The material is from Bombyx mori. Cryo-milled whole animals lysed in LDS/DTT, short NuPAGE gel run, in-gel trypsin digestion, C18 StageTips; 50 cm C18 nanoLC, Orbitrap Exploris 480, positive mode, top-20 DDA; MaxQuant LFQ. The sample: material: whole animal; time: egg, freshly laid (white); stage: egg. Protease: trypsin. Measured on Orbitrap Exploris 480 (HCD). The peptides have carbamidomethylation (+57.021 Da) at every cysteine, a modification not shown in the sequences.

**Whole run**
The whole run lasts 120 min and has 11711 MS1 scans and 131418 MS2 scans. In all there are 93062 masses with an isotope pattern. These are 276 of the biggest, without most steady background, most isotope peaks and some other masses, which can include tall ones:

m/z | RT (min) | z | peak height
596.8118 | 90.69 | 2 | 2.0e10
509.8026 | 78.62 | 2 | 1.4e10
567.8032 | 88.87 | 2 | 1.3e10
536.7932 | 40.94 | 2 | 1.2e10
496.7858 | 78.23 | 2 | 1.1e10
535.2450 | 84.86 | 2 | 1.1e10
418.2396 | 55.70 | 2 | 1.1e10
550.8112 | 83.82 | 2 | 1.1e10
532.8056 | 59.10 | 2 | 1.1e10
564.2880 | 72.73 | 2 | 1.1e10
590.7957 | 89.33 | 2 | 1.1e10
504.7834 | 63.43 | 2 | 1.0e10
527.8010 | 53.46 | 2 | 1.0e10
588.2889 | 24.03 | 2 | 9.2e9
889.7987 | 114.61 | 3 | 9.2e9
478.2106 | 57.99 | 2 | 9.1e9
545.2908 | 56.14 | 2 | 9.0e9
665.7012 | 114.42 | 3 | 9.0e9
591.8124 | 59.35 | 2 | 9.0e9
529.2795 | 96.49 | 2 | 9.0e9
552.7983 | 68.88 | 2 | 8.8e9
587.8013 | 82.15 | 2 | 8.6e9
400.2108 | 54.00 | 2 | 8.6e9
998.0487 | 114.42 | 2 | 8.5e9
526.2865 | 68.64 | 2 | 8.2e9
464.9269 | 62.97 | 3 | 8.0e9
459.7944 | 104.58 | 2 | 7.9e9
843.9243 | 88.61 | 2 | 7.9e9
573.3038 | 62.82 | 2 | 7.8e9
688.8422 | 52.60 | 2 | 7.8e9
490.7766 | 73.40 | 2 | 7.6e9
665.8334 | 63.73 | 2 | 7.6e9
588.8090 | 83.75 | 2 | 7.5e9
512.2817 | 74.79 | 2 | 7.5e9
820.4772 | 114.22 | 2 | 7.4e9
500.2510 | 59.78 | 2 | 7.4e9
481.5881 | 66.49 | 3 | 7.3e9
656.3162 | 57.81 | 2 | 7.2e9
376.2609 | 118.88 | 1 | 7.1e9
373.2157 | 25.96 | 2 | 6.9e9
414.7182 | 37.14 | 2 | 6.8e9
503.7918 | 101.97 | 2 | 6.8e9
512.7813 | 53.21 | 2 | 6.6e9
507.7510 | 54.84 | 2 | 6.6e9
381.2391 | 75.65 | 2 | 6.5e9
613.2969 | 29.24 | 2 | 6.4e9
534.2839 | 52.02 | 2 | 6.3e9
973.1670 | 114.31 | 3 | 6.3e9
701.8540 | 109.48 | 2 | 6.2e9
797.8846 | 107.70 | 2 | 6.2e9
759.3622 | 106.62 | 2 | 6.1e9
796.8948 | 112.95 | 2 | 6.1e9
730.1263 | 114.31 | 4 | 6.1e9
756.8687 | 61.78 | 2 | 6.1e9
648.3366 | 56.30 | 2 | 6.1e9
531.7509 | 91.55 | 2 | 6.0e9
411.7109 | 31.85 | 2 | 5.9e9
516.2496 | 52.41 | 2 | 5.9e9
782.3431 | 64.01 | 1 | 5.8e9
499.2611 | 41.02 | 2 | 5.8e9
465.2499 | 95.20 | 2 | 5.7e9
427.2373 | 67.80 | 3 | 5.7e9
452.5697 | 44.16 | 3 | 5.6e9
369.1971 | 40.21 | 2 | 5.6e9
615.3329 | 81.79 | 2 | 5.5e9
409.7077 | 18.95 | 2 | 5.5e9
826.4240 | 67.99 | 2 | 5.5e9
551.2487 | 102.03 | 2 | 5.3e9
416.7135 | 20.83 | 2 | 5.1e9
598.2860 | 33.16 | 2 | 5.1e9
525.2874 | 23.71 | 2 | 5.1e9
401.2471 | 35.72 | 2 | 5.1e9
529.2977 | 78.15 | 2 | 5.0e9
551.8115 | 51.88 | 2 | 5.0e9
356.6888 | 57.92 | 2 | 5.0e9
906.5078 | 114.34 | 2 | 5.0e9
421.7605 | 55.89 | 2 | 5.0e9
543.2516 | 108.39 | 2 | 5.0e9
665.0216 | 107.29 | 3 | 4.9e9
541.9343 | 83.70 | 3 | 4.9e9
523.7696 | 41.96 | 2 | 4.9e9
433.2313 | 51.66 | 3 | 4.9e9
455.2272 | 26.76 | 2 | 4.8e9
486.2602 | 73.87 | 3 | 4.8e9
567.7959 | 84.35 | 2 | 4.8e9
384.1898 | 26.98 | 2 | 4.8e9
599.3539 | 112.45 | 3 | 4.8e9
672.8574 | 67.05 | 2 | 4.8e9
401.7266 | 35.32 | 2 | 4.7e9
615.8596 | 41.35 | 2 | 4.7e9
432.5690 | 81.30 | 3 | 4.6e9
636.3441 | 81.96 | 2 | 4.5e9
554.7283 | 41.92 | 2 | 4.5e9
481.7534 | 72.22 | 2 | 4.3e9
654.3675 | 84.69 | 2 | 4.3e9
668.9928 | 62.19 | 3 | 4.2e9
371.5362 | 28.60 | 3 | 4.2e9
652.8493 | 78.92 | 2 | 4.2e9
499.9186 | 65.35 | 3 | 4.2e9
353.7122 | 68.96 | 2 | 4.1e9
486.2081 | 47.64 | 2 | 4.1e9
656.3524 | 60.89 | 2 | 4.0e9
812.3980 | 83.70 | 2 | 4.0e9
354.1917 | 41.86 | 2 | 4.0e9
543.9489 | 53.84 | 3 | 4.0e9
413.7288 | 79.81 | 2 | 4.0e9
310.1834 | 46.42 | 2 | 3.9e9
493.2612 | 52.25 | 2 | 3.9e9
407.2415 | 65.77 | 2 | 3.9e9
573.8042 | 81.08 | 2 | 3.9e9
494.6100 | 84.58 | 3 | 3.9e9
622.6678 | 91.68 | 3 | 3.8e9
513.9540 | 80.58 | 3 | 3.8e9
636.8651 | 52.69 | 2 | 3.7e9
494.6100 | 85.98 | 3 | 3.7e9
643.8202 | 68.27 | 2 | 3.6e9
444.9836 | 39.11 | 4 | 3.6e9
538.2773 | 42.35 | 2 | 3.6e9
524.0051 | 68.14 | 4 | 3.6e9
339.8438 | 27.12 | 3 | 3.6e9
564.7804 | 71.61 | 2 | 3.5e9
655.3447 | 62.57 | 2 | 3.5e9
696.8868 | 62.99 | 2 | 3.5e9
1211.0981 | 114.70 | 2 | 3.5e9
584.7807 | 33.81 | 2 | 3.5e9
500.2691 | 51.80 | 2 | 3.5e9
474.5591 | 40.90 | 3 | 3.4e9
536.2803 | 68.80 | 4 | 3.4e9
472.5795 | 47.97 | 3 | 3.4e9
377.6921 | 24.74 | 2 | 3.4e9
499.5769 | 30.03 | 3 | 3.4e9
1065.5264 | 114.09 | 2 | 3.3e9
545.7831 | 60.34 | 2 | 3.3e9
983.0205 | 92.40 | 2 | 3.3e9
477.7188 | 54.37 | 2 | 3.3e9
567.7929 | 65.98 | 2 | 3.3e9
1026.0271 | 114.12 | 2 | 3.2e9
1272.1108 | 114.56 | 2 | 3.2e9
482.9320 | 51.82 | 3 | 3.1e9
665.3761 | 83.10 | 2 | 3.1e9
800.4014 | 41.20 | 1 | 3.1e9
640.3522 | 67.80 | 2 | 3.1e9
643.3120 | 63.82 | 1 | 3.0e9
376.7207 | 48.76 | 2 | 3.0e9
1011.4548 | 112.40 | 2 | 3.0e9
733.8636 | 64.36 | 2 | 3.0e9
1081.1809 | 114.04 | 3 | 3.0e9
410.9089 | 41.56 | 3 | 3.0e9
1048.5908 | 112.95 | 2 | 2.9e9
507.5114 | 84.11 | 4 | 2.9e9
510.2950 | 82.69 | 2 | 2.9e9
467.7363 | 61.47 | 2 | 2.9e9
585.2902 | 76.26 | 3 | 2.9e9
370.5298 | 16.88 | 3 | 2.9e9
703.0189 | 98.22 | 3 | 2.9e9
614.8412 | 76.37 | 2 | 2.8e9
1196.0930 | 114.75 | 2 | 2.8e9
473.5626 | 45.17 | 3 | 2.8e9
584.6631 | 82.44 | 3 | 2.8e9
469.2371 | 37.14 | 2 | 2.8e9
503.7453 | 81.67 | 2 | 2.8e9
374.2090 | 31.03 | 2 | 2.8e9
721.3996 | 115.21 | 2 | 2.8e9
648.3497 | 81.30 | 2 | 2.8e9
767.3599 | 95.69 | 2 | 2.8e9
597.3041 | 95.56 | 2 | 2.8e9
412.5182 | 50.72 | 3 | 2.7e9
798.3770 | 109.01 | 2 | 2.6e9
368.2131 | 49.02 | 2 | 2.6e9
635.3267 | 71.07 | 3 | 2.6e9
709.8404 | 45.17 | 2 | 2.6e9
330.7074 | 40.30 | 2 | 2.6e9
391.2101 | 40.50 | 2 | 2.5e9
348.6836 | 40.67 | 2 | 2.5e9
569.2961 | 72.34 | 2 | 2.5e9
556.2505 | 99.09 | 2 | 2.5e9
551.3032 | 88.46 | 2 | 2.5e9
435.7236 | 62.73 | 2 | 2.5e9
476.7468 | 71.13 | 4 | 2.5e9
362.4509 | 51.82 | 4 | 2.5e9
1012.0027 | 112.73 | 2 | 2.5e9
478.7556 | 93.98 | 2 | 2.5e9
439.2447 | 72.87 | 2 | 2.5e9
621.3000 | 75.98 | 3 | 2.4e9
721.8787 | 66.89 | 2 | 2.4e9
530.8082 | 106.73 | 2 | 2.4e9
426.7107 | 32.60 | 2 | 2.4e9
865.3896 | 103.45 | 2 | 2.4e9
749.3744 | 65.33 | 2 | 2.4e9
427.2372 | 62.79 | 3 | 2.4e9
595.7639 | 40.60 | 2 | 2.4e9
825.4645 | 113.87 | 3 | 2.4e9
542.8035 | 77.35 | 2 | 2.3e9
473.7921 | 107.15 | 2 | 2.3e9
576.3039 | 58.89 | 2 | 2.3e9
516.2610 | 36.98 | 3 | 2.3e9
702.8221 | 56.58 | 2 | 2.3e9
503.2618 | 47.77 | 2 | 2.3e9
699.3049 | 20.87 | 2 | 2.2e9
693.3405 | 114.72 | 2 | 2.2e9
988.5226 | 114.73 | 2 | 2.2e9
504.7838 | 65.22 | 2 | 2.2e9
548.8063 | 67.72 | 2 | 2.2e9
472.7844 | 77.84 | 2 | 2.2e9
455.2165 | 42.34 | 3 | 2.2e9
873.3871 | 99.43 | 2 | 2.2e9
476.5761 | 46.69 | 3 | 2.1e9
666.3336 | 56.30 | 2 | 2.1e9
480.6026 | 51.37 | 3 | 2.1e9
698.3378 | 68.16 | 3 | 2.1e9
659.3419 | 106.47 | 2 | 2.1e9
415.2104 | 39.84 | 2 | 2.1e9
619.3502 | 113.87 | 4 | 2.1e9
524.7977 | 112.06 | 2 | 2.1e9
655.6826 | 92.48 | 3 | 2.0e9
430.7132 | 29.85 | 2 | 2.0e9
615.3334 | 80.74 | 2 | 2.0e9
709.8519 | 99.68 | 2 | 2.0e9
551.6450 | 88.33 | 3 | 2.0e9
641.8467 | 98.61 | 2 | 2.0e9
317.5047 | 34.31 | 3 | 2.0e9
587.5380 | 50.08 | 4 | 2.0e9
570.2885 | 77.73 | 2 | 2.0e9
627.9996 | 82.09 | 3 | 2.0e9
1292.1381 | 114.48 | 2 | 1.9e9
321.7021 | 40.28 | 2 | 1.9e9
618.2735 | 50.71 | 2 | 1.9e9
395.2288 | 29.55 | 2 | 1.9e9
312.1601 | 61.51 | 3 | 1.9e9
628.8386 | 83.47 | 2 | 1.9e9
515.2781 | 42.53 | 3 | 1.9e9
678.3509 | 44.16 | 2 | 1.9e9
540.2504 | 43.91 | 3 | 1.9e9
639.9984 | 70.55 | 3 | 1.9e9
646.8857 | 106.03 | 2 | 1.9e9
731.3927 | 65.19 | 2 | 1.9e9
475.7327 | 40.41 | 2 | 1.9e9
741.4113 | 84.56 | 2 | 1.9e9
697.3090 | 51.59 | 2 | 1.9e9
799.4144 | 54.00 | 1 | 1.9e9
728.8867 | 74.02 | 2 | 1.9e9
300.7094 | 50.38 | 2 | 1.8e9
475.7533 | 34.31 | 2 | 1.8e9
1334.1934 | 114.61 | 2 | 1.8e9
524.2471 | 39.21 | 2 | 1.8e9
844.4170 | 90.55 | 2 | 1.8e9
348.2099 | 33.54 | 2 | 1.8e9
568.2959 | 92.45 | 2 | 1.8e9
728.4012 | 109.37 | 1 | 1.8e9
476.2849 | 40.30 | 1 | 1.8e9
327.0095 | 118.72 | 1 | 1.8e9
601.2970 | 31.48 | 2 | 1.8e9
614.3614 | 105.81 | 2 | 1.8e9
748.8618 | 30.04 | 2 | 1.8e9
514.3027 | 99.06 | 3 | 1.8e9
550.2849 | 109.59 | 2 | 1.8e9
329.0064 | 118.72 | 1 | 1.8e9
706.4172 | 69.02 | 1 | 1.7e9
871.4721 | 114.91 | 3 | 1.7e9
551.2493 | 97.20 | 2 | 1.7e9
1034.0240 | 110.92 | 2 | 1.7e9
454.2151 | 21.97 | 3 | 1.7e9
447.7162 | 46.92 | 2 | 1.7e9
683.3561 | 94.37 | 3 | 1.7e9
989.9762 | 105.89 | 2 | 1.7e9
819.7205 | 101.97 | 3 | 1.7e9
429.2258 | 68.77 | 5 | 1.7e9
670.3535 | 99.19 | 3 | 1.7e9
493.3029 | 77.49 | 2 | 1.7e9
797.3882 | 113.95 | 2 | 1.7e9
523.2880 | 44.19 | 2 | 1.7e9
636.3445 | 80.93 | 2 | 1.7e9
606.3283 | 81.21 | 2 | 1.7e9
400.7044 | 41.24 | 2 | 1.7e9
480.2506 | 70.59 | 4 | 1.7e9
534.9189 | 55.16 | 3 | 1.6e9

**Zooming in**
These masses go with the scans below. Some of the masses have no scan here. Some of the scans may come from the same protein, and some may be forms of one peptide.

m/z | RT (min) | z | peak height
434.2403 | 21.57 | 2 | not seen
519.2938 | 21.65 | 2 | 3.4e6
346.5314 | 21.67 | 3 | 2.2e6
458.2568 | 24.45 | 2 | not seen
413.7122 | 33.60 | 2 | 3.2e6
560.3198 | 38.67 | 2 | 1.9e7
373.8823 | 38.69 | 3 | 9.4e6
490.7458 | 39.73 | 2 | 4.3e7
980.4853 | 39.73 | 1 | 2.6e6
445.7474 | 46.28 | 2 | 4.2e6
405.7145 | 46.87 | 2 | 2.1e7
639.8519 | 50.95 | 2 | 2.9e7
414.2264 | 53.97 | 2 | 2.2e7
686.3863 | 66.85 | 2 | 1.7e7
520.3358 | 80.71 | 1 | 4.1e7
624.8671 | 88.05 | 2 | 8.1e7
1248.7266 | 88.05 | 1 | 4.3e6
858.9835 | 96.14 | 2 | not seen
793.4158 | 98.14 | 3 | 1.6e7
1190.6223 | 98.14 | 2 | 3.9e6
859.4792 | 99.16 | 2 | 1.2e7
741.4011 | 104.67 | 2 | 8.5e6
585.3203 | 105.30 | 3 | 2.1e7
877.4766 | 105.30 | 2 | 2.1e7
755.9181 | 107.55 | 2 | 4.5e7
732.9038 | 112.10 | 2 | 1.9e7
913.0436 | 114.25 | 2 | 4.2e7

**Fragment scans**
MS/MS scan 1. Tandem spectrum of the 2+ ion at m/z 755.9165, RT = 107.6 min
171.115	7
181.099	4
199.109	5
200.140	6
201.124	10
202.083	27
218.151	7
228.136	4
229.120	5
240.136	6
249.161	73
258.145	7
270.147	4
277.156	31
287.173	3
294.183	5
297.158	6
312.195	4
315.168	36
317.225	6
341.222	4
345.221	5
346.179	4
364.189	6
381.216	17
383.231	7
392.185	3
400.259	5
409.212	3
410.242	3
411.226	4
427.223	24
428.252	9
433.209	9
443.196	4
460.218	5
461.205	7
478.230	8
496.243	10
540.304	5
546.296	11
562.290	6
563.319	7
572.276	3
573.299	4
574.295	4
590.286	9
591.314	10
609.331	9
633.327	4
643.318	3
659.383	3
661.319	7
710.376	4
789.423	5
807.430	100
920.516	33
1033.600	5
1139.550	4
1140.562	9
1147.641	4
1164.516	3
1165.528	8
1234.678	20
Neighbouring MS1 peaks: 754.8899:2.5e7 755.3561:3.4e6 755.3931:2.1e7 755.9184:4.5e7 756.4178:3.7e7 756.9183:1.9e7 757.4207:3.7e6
Proposed peptide: YLSNLLPTLDYAK
How sure: 99%
From: Trifunctional enzyme subunit alpha, mitochondrial (692820, Q2F686)
What each peak is:
y2 +AK	218.151
y3 +Y	381.216
y4 +D	496.243
y5 +L	609.331
y6 +T	710.376
y7 +P	807.430
y8 +L	920.516
y9 +L	1033.600
y10 +N	1147.641
y11 +S	1234.678
b2 +YL	277.156
b3 +S	364.189
b4 +N	478.230
b5 +L	591.314
y2-H2O	200.140
y2-NH3	201.124
y7-H2O	789.423
b3-H2O	346.179
b4-H2O	460.218
b4-NH3	461.205
b5-NH3	574.295
a2	249.161
a5	563.319
int PT-CO	171.115
int PT-H2O	181.099
int PT	199.109
int SN	202.083
int NL	228.136
int LD	229.120
int LPT-H2O	294.183
int LSN-H2O	297.158
int LPT	312.195
int LSN	315.168
int NLL	341.222
int LDY	392.185
int PTLD	427.223
int LSNL	428.252
int PTLDY	590.286
int PTLDYA	661.319

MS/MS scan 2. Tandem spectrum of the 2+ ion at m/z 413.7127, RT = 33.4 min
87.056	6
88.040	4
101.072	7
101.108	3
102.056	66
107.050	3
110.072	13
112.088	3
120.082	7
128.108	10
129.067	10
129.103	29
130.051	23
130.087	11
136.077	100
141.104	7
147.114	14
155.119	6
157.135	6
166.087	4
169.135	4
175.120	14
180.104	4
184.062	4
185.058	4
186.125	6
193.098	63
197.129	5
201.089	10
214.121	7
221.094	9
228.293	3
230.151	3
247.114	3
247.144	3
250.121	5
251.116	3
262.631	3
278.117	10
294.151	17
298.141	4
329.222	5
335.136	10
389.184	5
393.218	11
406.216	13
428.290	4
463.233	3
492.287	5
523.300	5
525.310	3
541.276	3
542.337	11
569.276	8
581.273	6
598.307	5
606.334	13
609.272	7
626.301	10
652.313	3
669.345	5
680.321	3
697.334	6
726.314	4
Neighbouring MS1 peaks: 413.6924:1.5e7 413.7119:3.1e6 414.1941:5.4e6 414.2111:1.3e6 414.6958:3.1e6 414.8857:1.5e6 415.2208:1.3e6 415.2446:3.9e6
Proposed peptide: GYNVVM[Oxidation]K
How sure: 98%
From: Trifunctional enzyme subunit alpha, mitochondrial (692820, Q2F686)
What each peak is:
y1 +K	147.114
y2 +M[Oxidation]	294.151
y3 +V	393.218
y4 +V	492.287
y5 +N	606.334
b2 +GY	221.094
b3 +N	335.136
b6 +VVM[Oxidation]	680.321
y1-H2O	129.103
y1-NH3	130.087
y2-CH4SO	230.151
y3-CH4SO	329.222
y4-CH4SO	428.290
y5-CH4SO	542.337
a2	193.098
a6	652.313
immonium N	87.056
immonium K	101.108
immonium Y	136.077

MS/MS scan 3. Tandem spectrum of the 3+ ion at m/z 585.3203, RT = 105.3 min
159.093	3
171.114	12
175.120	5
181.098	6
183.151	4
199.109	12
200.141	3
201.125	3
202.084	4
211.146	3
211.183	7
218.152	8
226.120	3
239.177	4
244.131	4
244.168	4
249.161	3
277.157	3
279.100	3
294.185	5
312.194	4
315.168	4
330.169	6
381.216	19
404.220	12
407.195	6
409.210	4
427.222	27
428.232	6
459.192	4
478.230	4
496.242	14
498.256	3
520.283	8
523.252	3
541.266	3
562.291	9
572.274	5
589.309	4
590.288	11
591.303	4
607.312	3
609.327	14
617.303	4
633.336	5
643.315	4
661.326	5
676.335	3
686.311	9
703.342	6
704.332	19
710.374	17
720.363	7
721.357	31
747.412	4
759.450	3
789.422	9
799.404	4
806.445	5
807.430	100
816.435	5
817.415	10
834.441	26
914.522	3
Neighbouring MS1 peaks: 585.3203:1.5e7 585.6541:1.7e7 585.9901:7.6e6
Against scan 1, this peptide measures about 243.12 Da heavier. The peaks in common include that scan's y2, y3, y4, y5, y6 and y7. Moved by the same mass: scan 1's b2 to 520.283 (b4 here), b3 to 607.312 (b5 here), b4 to 721.357 (b6 here), b5 to 834.441 (b7 here).
Proposed peptide: DKYLSNLLPTLDYAK
How sure: 99%
From: Trifunctional enzyme subunit alpha, mitochondrial (692820, Q2F686)
What each peak is:
y2 +AK	218.152
y3 +Y	381.216
y4 +D	496.242
y5 +L	609.327
y6 +T	710.374
y7 +P	807.430
y7^2+	404.220
b2 +DK	244.131
b3 +Y	407.195
b4 +L	520.283
b5 +S	607.312
b6 +N	721.357
b7 +L	834.441
y2-H2O	200.141
y2-NH3	201.125
y4-H2O	478.230
y7-H2O	789.422
b2-H2O	226.120
b5-H2O	589.309
b5-NH3	590.288
b6-H2O	703.342
b6-NH3	704.332
b7-H2O	816.435
b7-NH3	817.415
b7-NH3^2+	409.210
a7	806.445
int PT-CO	171.114
int PT-H2O	181.098
int LP-CO	183.151
int PT	199.109
int SN	202.084
int LP	211.146
int YL-CO	249.161
int YL	277.157
int DY	279.100
int LPT-H2O	294.185
int LPT	312.194
int LSN	315.168
int TLD	330.169
int PTLD	427.222
int PTLDYA	661.326

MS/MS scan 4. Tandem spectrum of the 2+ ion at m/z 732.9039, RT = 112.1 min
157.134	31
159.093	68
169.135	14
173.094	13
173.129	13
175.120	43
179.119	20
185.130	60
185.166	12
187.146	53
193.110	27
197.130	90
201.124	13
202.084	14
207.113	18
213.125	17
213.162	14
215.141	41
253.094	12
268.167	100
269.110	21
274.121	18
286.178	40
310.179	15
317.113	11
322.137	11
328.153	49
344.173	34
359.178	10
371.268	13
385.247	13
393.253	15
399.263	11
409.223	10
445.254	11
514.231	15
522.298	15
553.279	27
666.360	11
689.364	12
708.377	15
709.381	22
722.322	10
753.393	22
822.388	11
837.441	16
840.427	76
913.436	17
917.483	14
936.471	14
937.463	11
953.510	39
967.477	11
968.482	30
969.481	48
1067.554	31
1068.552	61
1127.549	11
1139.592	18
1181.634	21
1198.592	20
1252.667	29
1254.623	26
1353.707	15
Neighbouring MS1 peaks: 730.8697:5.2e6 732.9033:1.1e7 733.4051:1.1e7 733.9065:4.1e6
Proposed peptide: ITAIVMQWEFVK
How sure: 99%
From: Trifunctional enzyme subunit alpha, mitochondrial (692820, Q2F686)
What each peak is:
y3 +FVK	393.253
y4 +E	522.298
y5 +W	708.377
y7 +MQ	967.477
b2 +IT	215.141
b3 +A	286.178
b4 +I	399.263
b2-H2O	197.130
b3-H2O	268.167
a2	187.146
a4	371.268
int VMQ	359.178
int TAIV	385.247
immonium W	159.093

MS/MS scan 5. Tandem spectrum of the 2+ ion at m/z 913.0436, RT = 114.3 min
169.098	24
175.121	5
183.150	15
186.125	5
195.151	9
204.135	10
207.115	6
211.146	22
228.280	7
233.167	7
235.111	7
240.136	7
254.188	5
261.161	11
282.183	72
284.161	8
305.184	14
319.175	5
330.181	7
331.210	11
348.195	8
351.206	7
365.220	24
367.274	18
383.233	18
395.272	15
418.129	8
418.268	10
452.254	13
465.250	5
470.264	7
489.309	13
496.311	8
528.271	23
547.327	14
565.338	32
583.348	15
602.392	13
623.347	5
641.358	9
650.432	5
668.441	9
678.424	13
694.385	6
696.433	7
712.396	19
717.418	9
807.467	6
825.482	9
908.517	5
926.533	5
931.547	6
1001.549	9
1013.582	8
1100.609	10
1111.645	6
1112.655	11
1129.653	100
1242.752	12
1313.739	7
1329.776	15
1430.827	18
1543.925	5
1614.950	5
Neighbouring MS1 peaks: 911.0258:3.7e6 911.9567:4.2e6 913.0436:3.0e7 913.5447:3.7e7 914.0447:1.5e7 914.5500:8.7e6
Proposed peptide: LPALTSIPTTLDLALTGK
How sure: 99%
From: Trifunctional enzyme subunit alpha, mitochondrial (692820, Q2F686)
What each peak is:
y2 +GK	204.135
y3 +T	305.184
y4 +L	418.268
y5 +A	489.309
y6 +L	602.392
y7 +D	717.418
y9 +TL	931.547
y11 +PT	1129.653
y11^2+	565.338
y12 +I	1242.752
y13 +S	1329.776
y14 +T	1430.827
y15 +L	1543.925
y16 +A	1614.950
b2 +LP	211.146
b3 +A	282.183
b4 +L	395.272
b5 +T	496.311
b6 +S	583.348
b7 +I	696.433
y2-H2O	186.125
y11-H2O	1111.645
b7-H2O	678.424
a2	183.150
a3	254.188
a4	367.274
a7	668.441
int PA	169.098
int PALT	383.233
int PALTS	470.264
int PTTLD	528.271
int PTTLDL	641.358

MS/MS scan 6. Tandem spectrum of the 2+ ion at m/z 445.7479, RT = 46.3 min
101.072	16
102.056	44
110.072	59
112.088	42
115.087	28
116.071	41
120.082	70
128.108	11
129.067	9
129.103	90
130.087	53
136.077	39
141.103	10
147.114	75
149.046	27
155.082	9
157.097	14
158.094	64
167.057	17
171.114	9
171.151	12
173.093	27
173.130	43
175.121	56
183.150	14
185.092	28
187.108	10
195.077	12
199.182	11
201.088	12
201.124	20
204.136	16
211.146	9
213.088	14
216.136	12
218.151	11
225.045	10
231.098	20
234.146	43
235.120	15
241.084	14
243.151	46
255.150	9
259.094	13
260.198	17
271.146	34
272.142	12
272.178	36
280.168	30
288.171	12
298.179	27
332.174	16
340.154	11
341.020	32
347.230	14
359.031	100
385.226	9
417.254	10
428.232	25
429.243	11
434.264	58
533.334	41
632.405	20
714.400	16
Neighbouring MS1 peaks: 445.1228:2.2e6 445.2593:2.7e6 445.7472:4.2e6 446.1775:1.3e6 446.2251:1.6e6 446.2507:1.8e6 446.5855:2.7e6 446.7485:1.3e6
Proposed peptide: EEVVSLSK
How sure: 99%
From: Trifunctional enzyme subunit alpha, mitochondrial (692820, Q2F686)
What each peak is:
y1 +K	147.114
y2 +S	234.146
y3 +L	347.230
y4 +S	434.264
y5 +V	533.334
y6 +V	632.405
b2 +EE	259.094
y1-H2O	129.103
y1-NH3	130.087
y2-H2O	216.136
b2-H2O	241.084
b3-H2O	340.154
a1	102.056
a2	231.098

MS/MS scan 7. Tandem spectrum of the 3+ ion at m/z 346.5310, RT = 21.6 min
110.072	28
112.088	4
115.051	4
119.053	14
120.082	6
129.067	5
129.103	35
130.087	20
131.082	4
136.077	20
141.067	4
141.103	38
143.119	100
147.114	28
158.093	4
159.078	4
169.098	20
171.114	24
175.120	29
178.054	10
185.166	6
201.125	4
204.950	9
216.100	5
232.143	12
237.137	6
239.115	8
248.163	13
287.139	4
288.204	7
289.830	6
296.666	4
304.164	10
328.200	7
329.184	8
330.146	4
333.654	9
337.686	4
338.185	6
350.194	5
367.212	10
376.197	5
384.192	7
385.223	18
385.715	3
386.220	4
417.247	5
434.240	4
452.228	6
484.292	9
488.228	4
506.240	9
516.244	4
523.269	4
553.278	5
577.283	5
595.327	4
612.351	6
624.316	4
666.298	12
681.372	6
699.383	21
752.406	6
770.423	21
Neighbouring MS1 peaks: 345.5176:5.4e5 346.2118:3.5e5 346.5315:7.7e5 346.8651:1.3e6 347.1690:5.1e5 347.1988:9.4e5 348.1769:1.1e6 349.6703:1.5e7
Proposed peptide: AVPASQVHTK
How sure: 99%
From: Trifunctional enzyme subunit alpha, mitochondrial (692820, Q2F686)
What each peak is:
y1 +K	147.114
y2 +T	248.163
y3 +H	385.223
y4 +V	484.292
y5 +Q	612.351
y6 +S	699.383
y6^2+	350.194
y7 +A	770.423
y7^2+	385.715
y8^2+ +P	434.240
y8^3+	289.830
b2 +AV	171.114
y1-H2O	129.103
y1-NH3	130.087
y3-H2O	367.212
y5-NH3	595.327
y6-H2O	681.372
y7-H2O	752.406
a2	143.119
int AS-CO	131.082
int AS-H2O	141.067
int PA-CO	141.103
int AS	159.078
int PA	169.098
int SQ	216.100
int VH	237.137
int HT	239.115
int ASQ	287.139
int VHT	338.185
int PASQ	384.192
int SQVH	452.228
immonium H	110.072

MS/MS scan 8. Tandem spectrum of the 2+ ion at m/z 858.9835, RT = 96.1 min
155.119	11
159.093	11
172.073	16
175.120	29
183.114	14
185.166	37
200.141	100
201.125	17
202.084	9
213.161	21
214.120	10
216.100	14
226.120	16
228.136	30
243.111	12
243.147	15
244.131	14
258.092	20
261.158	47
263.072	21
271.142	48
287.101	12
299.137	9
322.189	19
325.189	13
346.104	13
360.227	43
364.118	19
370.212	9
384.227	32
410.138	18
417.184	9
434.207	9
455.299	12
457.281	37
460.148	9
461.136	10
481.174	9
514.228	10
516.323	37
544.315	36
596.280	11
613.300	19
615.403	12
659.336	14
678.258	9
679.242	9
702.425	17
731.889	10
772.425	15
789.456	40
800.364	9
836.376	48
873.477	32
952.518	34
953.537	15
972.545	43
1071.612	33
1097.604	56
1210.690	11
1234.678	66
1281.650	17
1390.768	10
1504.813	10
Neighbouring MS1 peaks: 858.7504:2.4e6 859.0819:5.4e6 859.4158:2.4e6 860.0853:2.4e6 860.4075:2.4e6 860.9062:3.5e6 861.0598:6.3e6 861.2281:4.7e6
Proposed peptide: LVNGVYVVTLDSPNVK
How sure: 85%
Other possibilities: LVNGVYVVTLDSPVNK (10%)
From: Trifunctional enzyme subunit alpha, mitochondrial (692820, Q2F686)
What each peak is under the best match:
y3 +NVK	360.227
y4 +P	457.281
y5 +S	544.315
y6 +D	659.336
y7 +L	772.425
y8 +T	873.477
y9 +V	972.545
y10 +V	1071.612
y11 +Y	1234.678
y13 +GV	1390.768
y14 +N	1504.813
b2 +LV	213.161
b4 +NG	384.227
a2	185.166
int VNG	271.142
int SPN	299.137
int VNGV	370.212
int NGVY	434.207

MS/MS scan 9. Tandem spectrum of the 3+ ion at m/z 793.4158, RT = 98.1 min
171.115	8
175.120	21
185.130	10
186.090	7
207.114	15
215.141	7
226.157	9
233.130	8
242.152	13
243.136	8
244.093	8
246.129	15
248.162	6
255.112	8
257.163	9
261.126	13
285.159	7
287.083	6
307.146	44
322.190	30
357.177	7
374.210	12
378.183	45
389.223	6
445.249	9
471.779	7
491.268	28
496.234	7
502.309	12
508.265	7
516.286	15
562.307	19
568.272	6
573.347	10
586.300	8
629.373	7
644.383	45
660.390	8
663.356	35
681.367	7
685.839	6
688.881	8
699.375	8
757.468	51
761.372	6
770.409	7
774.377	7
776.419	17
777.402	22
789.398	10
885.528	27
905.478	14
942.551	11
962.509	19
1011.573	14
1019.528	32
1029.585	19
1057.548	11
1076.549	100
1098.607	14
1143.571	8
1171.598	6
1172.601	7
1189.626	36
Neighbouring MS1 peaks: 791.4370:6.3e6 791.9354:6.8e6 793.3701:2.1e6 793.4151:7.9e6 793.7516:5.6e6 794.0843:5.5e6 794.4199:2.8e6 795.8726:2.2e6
Proposed peptide: KPYIAAIQGSCLGGGLETALACK
How sure: 99%
From: Trifunctional enzyme subunit alpha, mitochondrial (692820, Q2F686)
What each peak is:
y2 +CK	307.146
y3 +A	378.183
y4 +L	491.268
y5 +A	562.307
y6 +T	663.356
y8 +LE	905.478
y9 +G	962.509
y10 +G	1019.528
y11 +G	1076.549
b2 +KP	226.157
b3 +Y	389.223
b4 +I	502.309
b5 +A	573.347
b6 +A	644.383
b7 +I	757.468
b8 +Q	885.528
b9 +G	942.551
b9^2+	471.779
b10 +S	1029.585
b11 +C	1189.626
y12-NH3	1172.601
b10-H2O	1011.573
b11-H2O	1171.598
b11-H2O^2+	586.300
int LG	171.115
int IA	185.130
int QG	186.090
int LE-CO	215.141
int PY-CO	233.130
int IQ	242.152
int LE	243.136
int PY	261.126
int LGGG	285.159
int PYI	374.210
int PYIA	445.249
int PYIAA	516.286
int PYIAAI	629.373

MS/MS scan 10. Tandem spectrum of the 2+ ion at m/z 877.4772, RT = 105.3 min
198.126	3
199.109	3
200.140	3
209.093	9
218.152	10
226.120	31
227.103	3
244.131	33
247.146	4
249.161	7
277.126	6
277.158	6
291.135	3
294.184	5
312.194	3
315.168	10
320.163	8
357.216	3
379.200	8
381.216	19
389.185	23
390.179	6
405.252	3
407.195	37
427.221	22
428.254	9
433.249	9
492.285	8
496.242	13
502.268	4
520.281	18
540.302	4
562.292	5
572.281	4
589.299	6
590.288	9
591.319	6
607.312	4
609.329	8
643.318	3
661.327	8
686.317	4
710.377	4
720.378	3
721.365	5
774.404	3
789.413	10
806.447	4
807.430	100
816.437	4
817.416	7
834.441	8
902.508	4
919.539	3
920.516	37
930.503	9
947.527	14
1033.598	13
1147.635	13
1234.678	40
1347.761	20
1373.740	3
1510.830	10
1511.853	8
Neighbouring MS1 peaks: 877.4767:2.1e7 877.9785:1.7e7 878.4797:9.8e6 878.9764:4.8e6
Same neutral mass as scan 3, at another charge and at about the same time. Shared peaks include scan 3's b5, b7, y2, y3, y4, y5, y6 and y7.
Proposed peptide: DKYLSNLLPTLDYAK
How sure: 99%
From: Trifunctional enzyme subunit alpha, mitochondrial (692820, Q2F686)
What each peak is:
y2 +AK	218.152
y3 +Y	381.216
y4 +D	496.242
y5 +L	609.329
y6 +T	710.377
y7 +P	807.430
y8 +L	920.516
y9 +L	1033.598
y10 +N	1147.635
y11 +S	1234.678
y12 +L	1347.761
y13 +Y	1510.830
b2 +DK	244.131
b3 +Y	407.195
b4 +L	520.281
b5 +S	607.312
b7 +NL	834.441
b8 +L	947.527
b12	1373.740
y2-H2O	200.140
y5-H2O	591.319
y7-H2O	789.413
y8-H2O	902.508
b2-H2O	226.120
b2-NH3	227.103
b3-H2O	389.185
b4-H2O	502.268
b5-H2O	589.299
b5-NH3	590.288
b7-H2O	816.437
b7-NH3	817.416
b8-NH3	930.503
a3	379.200
a4	492.285
a7	806.447
int PT	199.109
int YL-CO	249.161
int YL	277.158
int LPT-H2O	294.184
int LPT	312.194
int LSN	315.168
int KYL	405.252
int PTLD	427.221
int LSNL	428.254
int PTLDYA	661.327

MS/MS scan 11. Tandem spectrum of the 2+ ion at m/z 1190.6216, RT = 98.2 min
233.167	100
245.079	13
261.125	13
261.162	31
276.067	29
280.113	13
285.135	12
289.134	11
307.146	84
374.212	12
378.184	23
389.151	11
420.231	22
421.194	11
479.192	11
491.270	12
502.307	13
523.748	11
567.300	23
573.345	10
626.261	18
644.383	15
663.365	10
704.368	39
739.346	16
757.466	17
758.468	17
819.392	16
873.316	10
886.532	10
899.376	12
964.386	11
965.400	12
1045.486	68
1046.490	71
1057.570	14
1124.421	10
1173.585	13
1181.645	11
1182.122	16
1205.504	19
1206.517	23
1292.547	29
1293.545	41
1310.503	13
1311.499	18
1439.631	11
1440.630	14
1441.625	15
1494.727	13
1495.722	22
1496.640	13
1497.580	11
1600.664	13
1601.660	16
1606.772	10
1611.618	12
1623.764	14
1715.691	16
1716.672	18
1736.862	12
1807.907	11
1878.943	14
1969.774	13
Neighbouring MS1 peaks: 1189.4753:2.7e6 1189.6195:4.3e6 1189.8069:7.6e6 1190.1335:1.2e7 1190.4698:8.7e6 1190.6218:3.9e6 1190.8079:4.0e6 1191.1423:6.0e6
Proposed peptide: KPYIAAIQGSCLGGGLETALACK at M+2
How sure: 90%
From: Trifunctional enzyme subunit alpha, mitochondrial (692820, Q2F686)
What each peak is:
y2 +CK	307.146
y3 +A	378.184
y4 +L	491.270
b4	502.307
b5 +A	573.345
b6 +A	644.383
b7 +I	757.466
y2-H2O	289.134
b7 13C	758.468

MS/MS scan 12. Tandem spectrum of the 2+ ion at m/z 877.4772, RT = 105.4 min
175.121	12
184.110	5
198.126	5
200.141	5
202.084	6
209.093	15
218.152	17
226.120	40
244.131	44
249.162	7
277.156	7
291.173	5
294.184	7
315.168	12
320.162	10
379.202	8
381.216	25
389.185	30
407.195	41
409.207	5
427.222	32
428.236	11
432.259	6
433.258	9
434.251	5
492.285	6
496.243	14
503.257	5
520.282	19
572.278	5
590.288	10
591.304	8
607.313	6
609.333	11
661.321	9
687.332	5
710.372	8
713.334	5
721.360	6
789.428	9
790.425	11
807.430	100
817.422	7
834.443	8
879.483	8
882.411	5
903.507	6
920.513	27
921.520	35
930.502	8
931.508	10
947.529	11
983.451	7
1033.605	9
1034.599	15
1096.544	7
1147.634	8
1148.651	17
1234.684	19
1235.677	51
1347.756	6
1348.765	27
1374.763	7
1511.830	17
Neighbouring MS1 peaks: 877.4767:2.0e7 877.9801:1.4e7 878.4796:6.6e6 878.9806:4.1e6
The same precursor as scan 10 and at about the same time. Shared peaks include scan 10's y5, y6, y7, y8, y9, y10, y11 and y12.
Proposed peptide: DKYLSNLLPTLDYAK
How sure: 99%
From: Trifunctional enzyme subunit alpha, mitochondrial (692820, Q2F686)
What each peak is:
y2 +AK	218.152
y3 +Y	381.216
y4 +D	496.243
y5 +L	609.333
y6 +T	710.372
y7 +P	807.430
y8 +L	920.513
y9 +L	1033.605
y10 +N	1147.634
y11 +S	1234.684
y12 +L	1347.756
b2 +DK	244.131
b3 +Y	407.195
b4 +L	520.282
b5 +S	607.313
b6 +N	721.360
b7 +L	834.443
b8 +L	947.529
y2-H2O	200.141
y7-H2O	789.428
b2-H2O	226.120
b3-H2O	389.185
b4-NH3	503.257
b5-NH3	590.288
b7-NH3	817.422
b7-NH3^2+	409.207
b8-NH3	930.502
a3	379.202
a4	492.285
int SN	202.084
int YL-CO	249.162
int YL	277.156
int LSN	315.168
int PTLD	427.222
int PTLDYA	661.321

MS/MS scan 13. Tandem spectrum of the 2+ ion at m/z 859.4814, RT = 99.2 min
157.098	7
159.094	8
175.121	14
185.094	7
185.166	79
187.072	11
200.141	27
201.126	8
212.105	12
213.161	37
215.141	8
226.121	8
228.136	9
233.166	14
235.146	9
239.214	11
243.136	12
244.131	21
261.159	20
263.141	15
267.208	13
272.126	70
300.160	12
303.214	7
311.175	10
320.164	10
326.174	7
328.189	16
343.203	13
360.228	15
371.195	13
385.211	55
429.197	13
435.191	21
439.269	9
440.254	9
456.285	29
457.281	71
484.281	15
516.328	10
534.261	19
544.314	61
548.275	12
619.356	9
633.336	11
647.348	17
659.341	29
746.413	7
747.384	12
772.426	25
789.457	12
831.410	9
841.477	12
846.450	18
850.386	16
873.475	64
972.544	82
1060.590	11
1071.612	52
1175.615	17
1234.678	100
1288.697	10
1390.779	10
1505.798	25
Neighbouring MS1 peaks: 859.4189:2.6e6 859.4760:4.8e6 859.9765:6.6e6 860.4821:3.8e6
Compared with scan 8, this peptide measures about 1.00 Da heavier. Recurring here: scan 8's y5, y6, y7, y8, y9, y10, y11 and y13. Shifted by that mass: that scan's y14 to 1505.798.
Proposed peptide: LVN[Deamidated]GVYVVTLDSPNVK
How sure: 98%
From: Trifunctional enzyme subunit alpha, mitochondrial (692820, Q2F686)
What each peak is:
y3 +NVK	360.228
y4 +P	457.281
y5 +S	544.314
y6 +D	659.341
y7 +L	772.426
y8 +T	873.475
y9 +V	972.544
y10 +V	1071.612
y11 +Y	1234.678
y13 +GV	1390.779
y14 +N[Deamidated]	1505.798
b2 +LV	213.161
b3 +N[Deamidated]	328.189
b4 +G	385.211
b5 +V	484.281
b6 +Y	647.348
b7 +V	746.413
y3-NH3	343.203
y4-H2O	439.269
y4-NH3	440.254
a2	185.166
a5	456.285
int GV	157.098
int SP	185.094
int VT	201.126
int PN	212.105
int TL	215.141
int VY-CO	235.146
int VY	263.141
int VN[Deamidated]G	272.126
int PNV	311.175
int GVY	320.164
int VN[Deamidated]GV	371.195
int N[Deamidated]GVY	435.191

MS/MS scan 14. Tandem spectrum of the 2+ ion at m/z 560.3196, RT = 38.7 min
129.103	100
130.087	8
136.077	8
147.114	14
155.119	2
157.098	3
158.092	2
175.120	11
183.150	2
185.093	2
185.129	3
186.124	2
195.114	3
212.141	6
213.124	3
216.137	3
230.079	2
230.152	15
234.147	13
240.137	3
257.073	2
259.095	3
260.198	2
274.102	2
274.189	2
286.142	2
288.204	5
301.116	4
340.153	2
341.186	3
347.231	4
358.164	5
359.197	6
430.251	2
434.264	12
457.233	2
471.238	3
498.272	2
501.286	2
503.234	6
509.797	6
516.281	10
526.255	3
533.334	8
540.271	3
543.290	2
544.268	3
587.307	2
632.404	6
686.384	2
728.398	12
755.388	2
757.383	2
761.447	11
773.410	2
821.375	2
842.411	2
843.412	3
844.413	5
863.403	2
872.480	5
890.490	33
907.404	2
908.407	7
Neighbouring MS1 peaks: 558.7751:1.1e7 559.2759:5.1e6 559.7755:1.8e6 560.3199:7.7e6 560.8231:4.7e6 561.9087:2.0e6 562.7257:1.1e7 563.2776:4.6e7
Against scan 6, this peptide measures about 229.14 Da heavier. Recurring here: that scan's y1, y2, y3, y4, y5 and y6.
Proposed peptide: TKEEVVSLSK
How sure: 99%
From: Trifunctional enzyme subunit alpha, mitochondrial (692820, Q2F686)
What each peak is:
y1 +K	147.114
y2 +S	234.147
y3 +L	347.231
y4 +S	434.264
y5 +V	533.334
y6 +V	632.404
y7 +E	761.447
y8 +E	890.490
y9^2+ +K	509.797
b2 +TK	230.152
b3 +E	359.197
b5 +EV	587.307
b6 +V	686.384
b7 +S	773.410
y1-H2O	129.103
y1-NH3	130.087
y2-H2O	216.137
y8-H2O	872.480
y9-NH3^2+	501.286
b2-H2O	212.141
b2-NH3	213.124
b3-H2O	341.186
int EE	259.095
int EEV-H2O	340.153
int EEV	358.164
int EEVV	457.233

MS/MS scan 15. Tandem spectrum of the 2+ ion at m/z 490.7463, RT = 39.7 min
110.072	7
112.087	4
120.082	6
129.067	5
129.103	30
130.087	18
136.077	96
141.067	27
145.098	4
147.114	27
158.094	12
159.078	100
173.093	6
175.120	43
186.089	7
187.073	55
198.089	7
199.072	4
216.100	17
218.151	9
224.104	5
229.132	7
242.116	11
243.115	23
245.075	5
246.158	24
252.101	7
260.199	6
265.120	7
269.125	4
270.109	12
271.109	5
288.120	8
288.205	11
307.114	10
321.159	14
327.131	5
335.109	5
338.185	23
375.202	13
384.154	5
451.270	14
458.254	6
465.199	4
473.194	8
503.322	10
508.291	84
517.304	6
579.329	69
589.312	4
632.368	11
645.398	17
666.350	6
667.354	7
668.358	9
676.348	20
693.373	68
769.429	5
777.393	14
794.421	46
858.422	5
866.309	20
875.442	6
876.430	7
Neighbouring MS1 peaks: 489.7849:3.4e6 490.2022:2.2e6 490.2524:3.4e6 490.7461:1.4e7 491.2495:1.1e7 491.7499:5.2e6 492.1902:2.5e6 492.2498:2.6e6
Proposed peptide: DATNAGLYR
How sure: 99%
From: Trifunctional enzyme subunit alpha, mitochondrial (692820, Q2F686)
What each peak is:
y1 +R	175.120
y2 +Y	338.185
y3 +L	451.270
y4 +G	508.291
y5 +A	579.329
y6 +N	693.373
y7 +T	794.421
b2 +DA	187.073
b3 +T	288.120
y1-NH3	158.094
y2-NH3	321.159
y6-NH3	676.348
y7-NH3	777.393
b3-H2O	270.109
b4-H2O	384.154
a2	159.078
int AG	129.067
int AT-CO	145.098
int AT	173.093
int NA	186.089
int TN-H2O	198.089
int TN	216.100
immonium R-NH3	112.087
immonium Y	136.077

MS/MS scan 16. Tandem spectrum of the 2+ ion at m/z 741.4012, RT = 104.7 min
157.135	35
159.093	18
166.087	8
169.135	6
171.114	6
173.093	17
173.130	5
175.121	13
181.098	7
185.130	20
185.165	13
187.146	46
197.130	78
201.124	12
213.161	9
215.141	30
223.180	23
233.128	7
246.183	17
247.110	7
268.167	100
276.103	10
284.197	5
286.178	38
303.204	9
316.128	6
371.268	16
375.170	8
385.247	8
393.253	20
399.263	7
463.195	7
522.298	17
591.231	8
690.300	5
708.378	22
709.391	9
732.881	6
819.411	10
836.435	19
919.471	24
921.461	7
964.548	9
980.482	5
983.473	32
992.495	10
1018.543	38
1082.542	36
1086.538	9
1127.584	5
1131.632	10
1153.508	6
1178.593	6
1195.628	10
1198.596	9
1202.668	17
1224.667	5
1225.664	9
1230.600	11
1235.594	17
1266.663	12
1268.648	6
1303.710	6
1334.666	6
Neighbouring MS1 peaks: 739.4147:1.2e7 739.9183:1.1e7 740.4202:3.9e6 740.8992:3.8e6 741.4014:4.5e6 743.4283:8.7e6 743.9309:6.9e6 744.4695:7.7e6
Proposed peptide: ITAIVM[Oxidation]QWEFVK at M+1
How sure: 99%
From: Trifunctional enzyme subunit alpha, mitochondrial (692820, Q2F686)
What each peak is:
y2 +VK	246.183
y3 +F	393.253
y4 +E	522.298
y5 +W	708.378
y6 +Q	836.435
y7 +M[Oxidation]	983.473
y8 +V	1082.542
y9 +I	1195.628
y10 +A	1266.663
b2 +IT	215.141
b3 +A	286.178
b4 +I	399.263
y6-NH3	819.411
y7-CH4SO	919.471
y8-CH4SO	1018.543
y9-CH4SO	1131.632
y9-NH3	1178.593
y10-CH4SO	1202.668
y11-CH4SO	1303.710
b2-H2O	197.130
b3-H2O	268.167
a2	187.146
a4	371.268
int AI-CO	157.135
int TA	173.093
int AI	185.130
int IV-CO	185.165
int IV	213.161
int M[Oxidation]Q	276.103
int AIV	284.197
int VM[Oxidation]Q	375.170
int TAIV	385.247
int M[Oxidation]QWE	591.231
immonium W	159.093

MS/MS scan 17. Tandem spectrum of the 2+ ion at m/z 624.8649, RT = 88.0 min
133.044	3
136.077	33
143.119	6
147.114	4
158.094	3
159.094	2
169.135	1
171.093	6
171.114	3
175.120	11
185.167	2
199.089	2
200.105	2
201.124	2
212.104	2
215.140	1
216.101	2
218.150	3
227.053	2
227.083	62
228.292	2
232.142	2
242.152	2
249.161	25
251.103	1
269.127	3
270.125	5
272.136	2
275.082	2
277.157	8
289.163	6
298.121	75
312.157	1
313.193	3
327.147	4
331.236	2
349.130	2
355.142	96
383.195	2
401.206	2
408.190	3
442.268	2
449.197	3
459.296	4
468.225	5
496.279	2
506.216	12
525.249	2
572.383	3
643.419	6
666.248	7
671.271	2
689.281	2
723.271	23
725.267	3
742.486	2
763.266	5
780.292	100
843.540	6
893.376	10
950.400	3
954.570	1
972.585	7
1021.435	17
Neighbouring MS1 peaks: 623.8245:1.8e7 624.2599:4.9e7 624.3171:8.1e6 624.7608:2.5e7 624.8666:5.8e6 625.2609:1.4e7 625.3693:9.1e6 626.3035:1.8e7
Proposed peptide: YLETVAIQIAK
How sure: 99%
From: Trifunctional enzyme subunit alpha, mitochondrial (692820, Q2F686)
What each peak is:
y1 +K	147.114
y2 +A	218.150
y3 +I	331.236
y4 +Q	459.296
y5 +I	572.383
y6 +A	643.419
y7 +V	742.486
y8 +T	843.540
y9 +E	972.585
b2 +YL	277.157
y2-NH3	201.124
y4-NH3	442.268
y9-H2O	954.570
a2	249.161
immonium Y	136.077

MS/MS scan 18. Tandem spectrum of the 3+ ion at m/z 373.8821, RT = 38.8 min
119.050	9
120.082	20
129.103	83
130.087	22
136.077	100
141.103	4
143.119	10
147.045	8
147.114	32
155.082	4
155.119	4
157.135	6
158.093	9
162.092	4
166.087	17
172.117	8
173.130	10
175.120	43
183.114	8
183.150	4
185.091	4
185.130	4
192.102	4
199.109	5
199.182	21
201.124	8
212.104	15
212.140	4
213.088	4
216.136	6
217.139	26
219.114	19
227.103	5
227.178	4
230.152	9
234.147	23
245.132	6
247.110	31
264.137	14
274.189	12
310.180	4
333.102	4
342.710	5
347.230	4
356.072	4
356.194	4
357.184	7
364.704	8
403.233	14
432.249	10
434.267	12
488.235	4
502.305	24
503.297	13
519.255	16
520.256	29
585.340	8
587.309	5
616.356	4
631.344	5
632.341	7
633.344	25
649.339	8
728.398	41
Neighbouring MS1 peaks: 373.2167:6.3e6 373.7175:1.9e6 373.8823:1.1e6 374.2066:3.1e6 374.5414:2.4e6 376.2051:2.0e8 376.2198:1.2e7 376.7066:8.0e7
Same neutral mass as scan 14, at another charge and at about the same time. Recurring here: scan 14's b2, b5, y1, y2, y3 and y4.
Proposed peptide: TKEEVVSLSK
How sure: 90%
From: Trifunctional enzyme subunit alpha, mitochondrial (692820, Q2F686)
What each peak is:
y1 +K	147.114
y2 +S	234.147
y3 +L	347.230
y4 +S	434.267
b2 +TK	230.152
b4 +EE	488.235
b5 +V	587.309
y1-H2O	129.103
y1-NH3	130.087
y2-H2O	216.136
b2-H2O	212.140

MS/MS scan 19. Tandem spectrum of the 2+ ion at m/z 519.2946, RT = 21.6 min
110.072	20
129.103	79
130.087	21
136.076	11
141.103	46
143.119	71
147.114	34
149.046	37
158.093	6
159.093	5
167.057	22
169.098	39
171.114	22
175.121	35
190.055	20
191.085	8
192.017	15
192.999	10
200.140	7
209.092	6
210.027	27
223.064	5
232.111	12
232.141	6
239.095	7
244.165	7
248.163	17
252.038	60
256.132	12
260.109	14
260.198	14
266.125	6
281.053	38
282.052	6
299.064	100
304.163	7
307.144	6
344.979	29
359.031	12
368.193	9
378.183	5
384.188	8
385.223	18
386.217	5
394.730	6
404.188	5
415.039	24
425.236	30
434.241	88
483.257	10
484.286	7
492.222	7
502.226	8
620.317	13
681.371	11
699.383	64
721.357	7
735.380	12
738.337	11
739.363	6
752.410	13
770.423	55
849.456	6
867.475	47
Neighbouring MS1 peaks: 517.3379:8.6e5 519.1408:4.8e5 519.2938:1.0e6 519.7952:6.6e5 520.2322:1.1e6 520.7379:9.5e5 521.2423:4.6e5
The same neutral mass as scan 7, in a different charge state and at about the same time. Recurring here: that scan's b2, y1, y2, y3, y4, y6, y7 and y8^2+.
Proposed peptide: AVPASQVHTK
How sure: 99%
From: Trifunctional enzyme subunit alpha, mitochondrial (692820, Q2F686)
What each peak is:
y1 +K	147.114
y2 +T	248.163
y3 +H	385.223
y4 +V	484.286
y6 +SQ	699.383
y7 +A	770.423
y8 +P	867.475
y8^2+	434.241
b2 +AV	171.114
y1-H2O	129.103
y1-NH3	130.087
y3-NH3	368.193
y6-H2O	681.371
y7-H2O	752.410
y8-H2O	849.456
y8-H2O^2+	425.236
a2	143.119
int PAS	256.132
int PASQ	384.188
int PASQV	483.257
int PASQVH	620.317
immonium H	110.072

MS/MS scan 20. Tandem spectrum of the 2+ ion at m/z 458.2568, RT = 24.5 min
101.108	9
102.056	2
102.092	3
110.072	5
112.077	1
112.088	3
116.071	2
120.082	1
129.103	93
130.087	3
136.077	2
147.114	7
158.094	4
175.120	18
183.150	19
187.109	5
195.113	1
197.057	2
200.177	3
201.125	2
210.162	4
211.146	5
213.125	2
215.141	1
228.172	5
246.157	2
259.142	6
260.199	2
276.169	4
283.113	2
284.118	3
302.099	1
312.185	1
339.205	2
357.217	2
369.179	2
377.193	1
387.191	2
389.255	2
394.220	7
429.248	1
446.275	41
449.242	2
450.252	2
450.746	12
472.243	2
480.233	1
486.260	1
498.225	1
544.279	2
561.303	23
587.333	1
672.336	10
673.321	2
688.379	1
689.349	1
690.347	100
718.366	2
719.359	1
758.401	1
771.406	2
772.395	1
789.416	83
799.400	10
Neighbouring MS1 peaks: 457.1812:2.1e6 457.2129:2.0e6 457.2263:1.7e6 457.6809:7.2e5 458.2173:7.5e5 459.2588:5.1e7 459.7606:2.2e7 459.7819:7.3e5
Proposed peptide: RGHEIFR at M+1
How sure: 35%
From: Trifunctional enzyme subunit alpha, mitochondrial (692820, Q2F686), if the peptide is right
What each peak is:
y1 +R	175.120
y6	758.401
b4	480.233
y1-NH3	158.094
precursor-NH3^2+	449.242
immonium E	102.056
immonium H	110.072
immonium R-NH3	112.088
immonium F	120.082

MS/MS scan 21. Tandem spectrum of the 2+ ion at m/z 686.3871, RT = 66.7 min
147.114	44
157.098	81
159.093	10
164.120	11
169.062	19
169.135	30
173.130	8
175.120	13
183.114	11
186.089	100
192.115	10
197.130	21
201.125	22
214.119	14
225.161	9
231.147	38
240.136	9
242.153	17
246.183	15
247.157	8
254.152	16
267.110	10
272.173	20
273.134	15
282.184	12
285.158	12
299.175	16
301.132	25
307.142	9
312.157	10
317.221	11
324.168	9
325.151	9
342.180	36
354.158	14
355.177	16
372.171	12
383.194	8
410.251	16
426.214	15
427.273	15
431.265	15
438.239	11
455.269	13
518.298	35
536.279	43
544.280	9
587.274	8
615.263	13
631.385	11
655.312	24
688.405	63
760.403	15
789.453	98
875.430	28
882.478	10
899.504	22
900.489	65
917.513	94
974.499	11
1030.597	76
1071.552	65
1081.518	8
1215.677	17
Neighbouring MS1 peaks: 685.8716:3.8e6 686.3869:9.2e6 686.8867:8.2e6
Proposed peptide: GVGQIQTGLSNAVK
How sure: 99%
From: Trifunctional enzyme subunit alpha, mitochondrial (692820, Q2F686)
What each peak is:
y1 +K	147.114
y2 +V	246.183
y3 +A	317.221
y4 +N	431.265
y5 +S	518.298
y6 +L	631.385
y7 +G	688.405
y8 +T	789.453
y9 +Q	917.513
y10 +I	1030.597
y12 +GQ	1215.677
b2 +GV	157.098
b3 +G	214.119
b4 +Q	342.180
b5 +I	455.269
y9-H2O	899.504
y9-NH3	900.489
b4-H2O	324.168
b4-NH3	325.151
b5-NH3	438.239
a5	427.273
int LS-CO	173.130
int LS-H2O	183.114
int GQ	186.089
int LS	201.125
int QI	242.153
int VGQ	285.158
int GQI	299.175

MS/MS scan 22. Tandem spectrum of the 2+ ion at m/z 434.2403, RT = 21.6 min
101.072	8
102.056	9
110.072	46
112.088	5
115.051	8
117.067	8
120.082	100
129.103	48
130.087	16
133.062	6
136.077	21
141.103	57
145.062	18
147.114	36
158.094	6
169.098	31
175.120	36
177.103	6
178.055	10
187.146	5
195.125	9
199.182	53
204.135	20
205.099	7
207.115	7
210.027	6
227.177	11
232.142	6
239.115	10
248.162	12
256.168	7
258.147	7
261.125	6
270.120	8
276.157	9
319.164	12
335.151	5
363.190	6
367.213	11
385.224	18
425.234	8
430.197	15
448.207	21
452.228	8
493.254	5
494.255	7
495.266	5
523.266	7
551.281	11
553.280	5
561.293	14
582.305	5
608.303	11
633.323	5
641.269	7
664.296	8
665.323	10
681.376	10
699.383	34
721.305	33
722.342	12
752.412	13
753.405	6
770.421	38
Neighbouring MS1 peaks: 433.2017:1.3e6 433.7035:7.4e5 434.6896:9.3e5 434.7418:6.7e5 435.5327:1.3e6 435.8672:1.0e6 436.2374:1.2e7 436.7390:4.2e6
Relative to scan 7, the neutral mass is about 170.11 Da lighter. The peaks in common include scan 7's y1, y2, y3, y6 and y7.
Proposed peptide: PASQVHTK
How sure: 98%
From: Trifunctional enzyme subunit alpha, mitochondrial (692820, Q2F686)
What each peak is:
y1 +K	147.114
y2 +T	248.162
y3 +H	385.224
y6 +SQV	699.383
y7 +A	770.421
b2 +PA	169.098
y1-H2O	129.103
y1-NH3	130.087
y3-H2O	367.213
y6-H2O	681.376
y7-H2O	752.412
a2	141.103
precursor-H2O^2+	425.234
int SQVH	452.228
immonium Q	101.072
immonium H	110.072

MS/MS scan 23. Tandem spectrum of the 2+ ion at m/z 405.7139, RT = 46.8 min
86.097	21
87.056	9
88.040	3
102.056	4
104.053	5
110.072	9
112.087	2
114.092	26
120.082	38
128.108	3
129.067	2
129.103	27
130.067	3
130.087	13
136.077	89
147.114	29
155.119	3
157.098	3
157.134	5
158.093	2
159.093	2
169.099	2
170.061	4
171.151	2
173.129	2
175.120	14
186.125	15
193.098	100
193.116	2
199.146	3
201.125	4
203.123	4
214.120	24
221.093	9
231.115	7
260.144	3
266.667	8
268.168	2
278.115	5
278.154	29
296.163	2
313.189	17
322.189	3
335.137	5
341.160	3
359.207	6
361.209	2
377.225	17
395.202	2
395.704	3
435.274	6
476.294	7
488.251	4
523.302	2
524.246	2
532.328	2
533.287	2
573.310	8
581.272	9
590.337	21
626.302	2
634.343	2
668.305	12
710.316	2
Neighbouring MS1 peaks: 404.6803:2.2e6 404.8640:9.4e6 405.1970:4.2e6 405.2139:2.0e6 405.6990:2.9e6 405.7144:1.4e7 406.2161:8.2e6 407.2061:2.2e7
Relative to scan 2, the neutral mass is about 16.00 Da lighter. The peaks in common include that scan's b2, b3 and y1. Moved by the same mass: scan 2's y2 to 278.154, y3 to 377.225, y4 to 476.294, y5 to 590.337.
Proposed peptide: GYNVVMK
How sure: 98%
From: Trifunctional enzyme subunit alpha, mitochondrial (692820, Q2F686)
What each peak is:
y1 +K	147.114
y2 +M	278.154
y3 +V	377.225
y4 +V	476.294
y5 +N	590.337
b2 +GY	221.093
b3 +N	335.137
y1-H2O	129.103
y1-NH3	130.087
y2-H2O	260.144
y5-NH3	573.310
a2	193.098
int VV-CO	171.151
int NV-CO	186.125
int VV	199.146
int NV	214.120
int YN	278.115
int NVV	313.189
immonium N	87.056
immonium M	104.053
immonium Y	136.077

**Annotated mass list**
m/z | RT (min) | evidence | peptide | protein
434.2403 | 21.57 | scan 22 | PASQVHTK | Trifunctional enzyme subunit alpha, mitochondrial (Q2F686)
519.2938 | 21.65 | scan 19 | AVPASQVHTK | Trifunctional enzyme subunit alpha, mitochondrial (Q2F686)
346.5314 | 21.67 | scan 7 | AVPASQVHTK | Trifunctional enzyme subunit alpha, mitochondrial (Q2F686)
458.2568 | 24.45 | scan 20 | RGHEIFR at M+1 (only a guess) | Trifunctional enzyme subunit alpha, mitochondrial (Q2F686), if the peptide is right
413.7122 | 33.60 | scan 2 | GYNVVM[Oxidation]K | Trifunctional enzyme subunit alpha, mitochondrial (Q2F686)
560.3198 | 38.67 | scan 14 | TKEEVVSLSK | Trifunctional enzyme subunit alpha, mitochondrial (Q2F686)
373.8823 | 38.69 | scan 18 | TKEEVVSLSK | Trifunctional enzyme subunit alpha, mitochondrial (Q2F686)
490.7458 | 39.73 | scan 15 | DATNAGLYR | Trifunctional enzyme subunit alpha, mitochondrial (Q2F686)
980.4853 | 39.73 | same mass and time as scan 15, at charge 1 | DATNAGLYR | Trifunctional enzyme subunit alpha, mitochondrial (Q2F686)
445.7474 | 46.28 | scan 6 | EEVVSLSK | Trifunctional enzyme subunit alpha, mitochondrial (Q2F686)
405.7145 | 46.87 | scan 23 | GYNVVMK | Trifunctional enzyme subunit alpha, mitochondrial (Q2F686)
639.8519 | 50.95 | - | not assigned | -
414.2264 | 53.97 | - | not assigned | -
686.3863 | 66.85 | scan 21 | GVGQIQTGLSNAVK | Trifunctional enzyme subunit alpha, mitochondrial (Q2F686)
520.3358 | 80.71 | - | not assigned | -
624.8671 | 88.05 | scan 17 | YLETVAIQIAK | Trifunctional enzyme subunit alpha, mitochondrial (Q2F686)
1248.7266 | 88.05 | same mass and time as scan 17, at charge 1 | YLETVAIQIAK | Trifunctional enzyme subunit alpha, mitochondrial (Q2F686)
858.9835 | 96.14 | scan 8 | LVNGVYVVTLDSPNVK | Trifunctional enzyme subunit alpha, mitochondrial (Q2F686)
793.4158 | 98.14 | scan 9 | KPYIAAIQGSCLGGGLETALACK | Trifunctional enzyme subunit alpha, mitochondrial (Q2F686)
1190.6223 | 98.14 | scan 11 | KPYIAAIQGSCLGGGLETALACK at M+2 | Trifunctional enzyme subunit alpha, mitochondrial (Q2F686)
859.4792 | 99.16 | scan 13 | LVN[Deamidated]GVYVVTLDSPNVK | Trifunctional enzyme subunit alpha, mitochondrial (Q2F686)
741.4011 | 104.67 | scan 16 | ITAIVM[Oxidation]QWEFVK at M+1 | Trifunctional enzyme subunit alpha, mitochondrial (Q2F686)
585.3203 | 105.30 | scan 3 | DKYLSNLLPTLDYAK | Trifunctional enzyme subunit alpha, mitochondrial (Q2F686)
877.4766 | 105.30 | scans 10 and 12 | DKYLSNLLPTLDYAK | Trifunctional enzyme subunit alpha, mitochondrial (Q2F686)
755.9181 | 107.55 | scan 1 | YLSNLLPTLDYAK | Trifunctional enzyme subunit alpha, mitochondrial (Q2F686)
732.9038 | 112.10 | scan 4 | ITAIVMQWEFVK | Trifunctional enzyme subunit alpha, mitochondrial (Q2F686)
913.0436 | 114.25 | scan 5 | LPALTSIPTTLDLALTGK | Trifunctional enzyme subunit alpha, mitochondrial (Q2F686)

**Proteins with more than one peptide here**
- Scans 1, 2, 3, 4, 5, 6, 7, 8, 9, 10, 11, 12, 13, 14, 15, 16, 17, 18, 19, 21, 22 and 23: 14 peptides of Trifunctional enzyme subunit alpha, mitochondrial (692820, Q2F686). These scans cover residues 30-39, 42-57, 109-118, 132-154, 185-202, 236-246, 266-277, 382-411 and 421-435 of its 762 residues. Scan 20 may belong here too.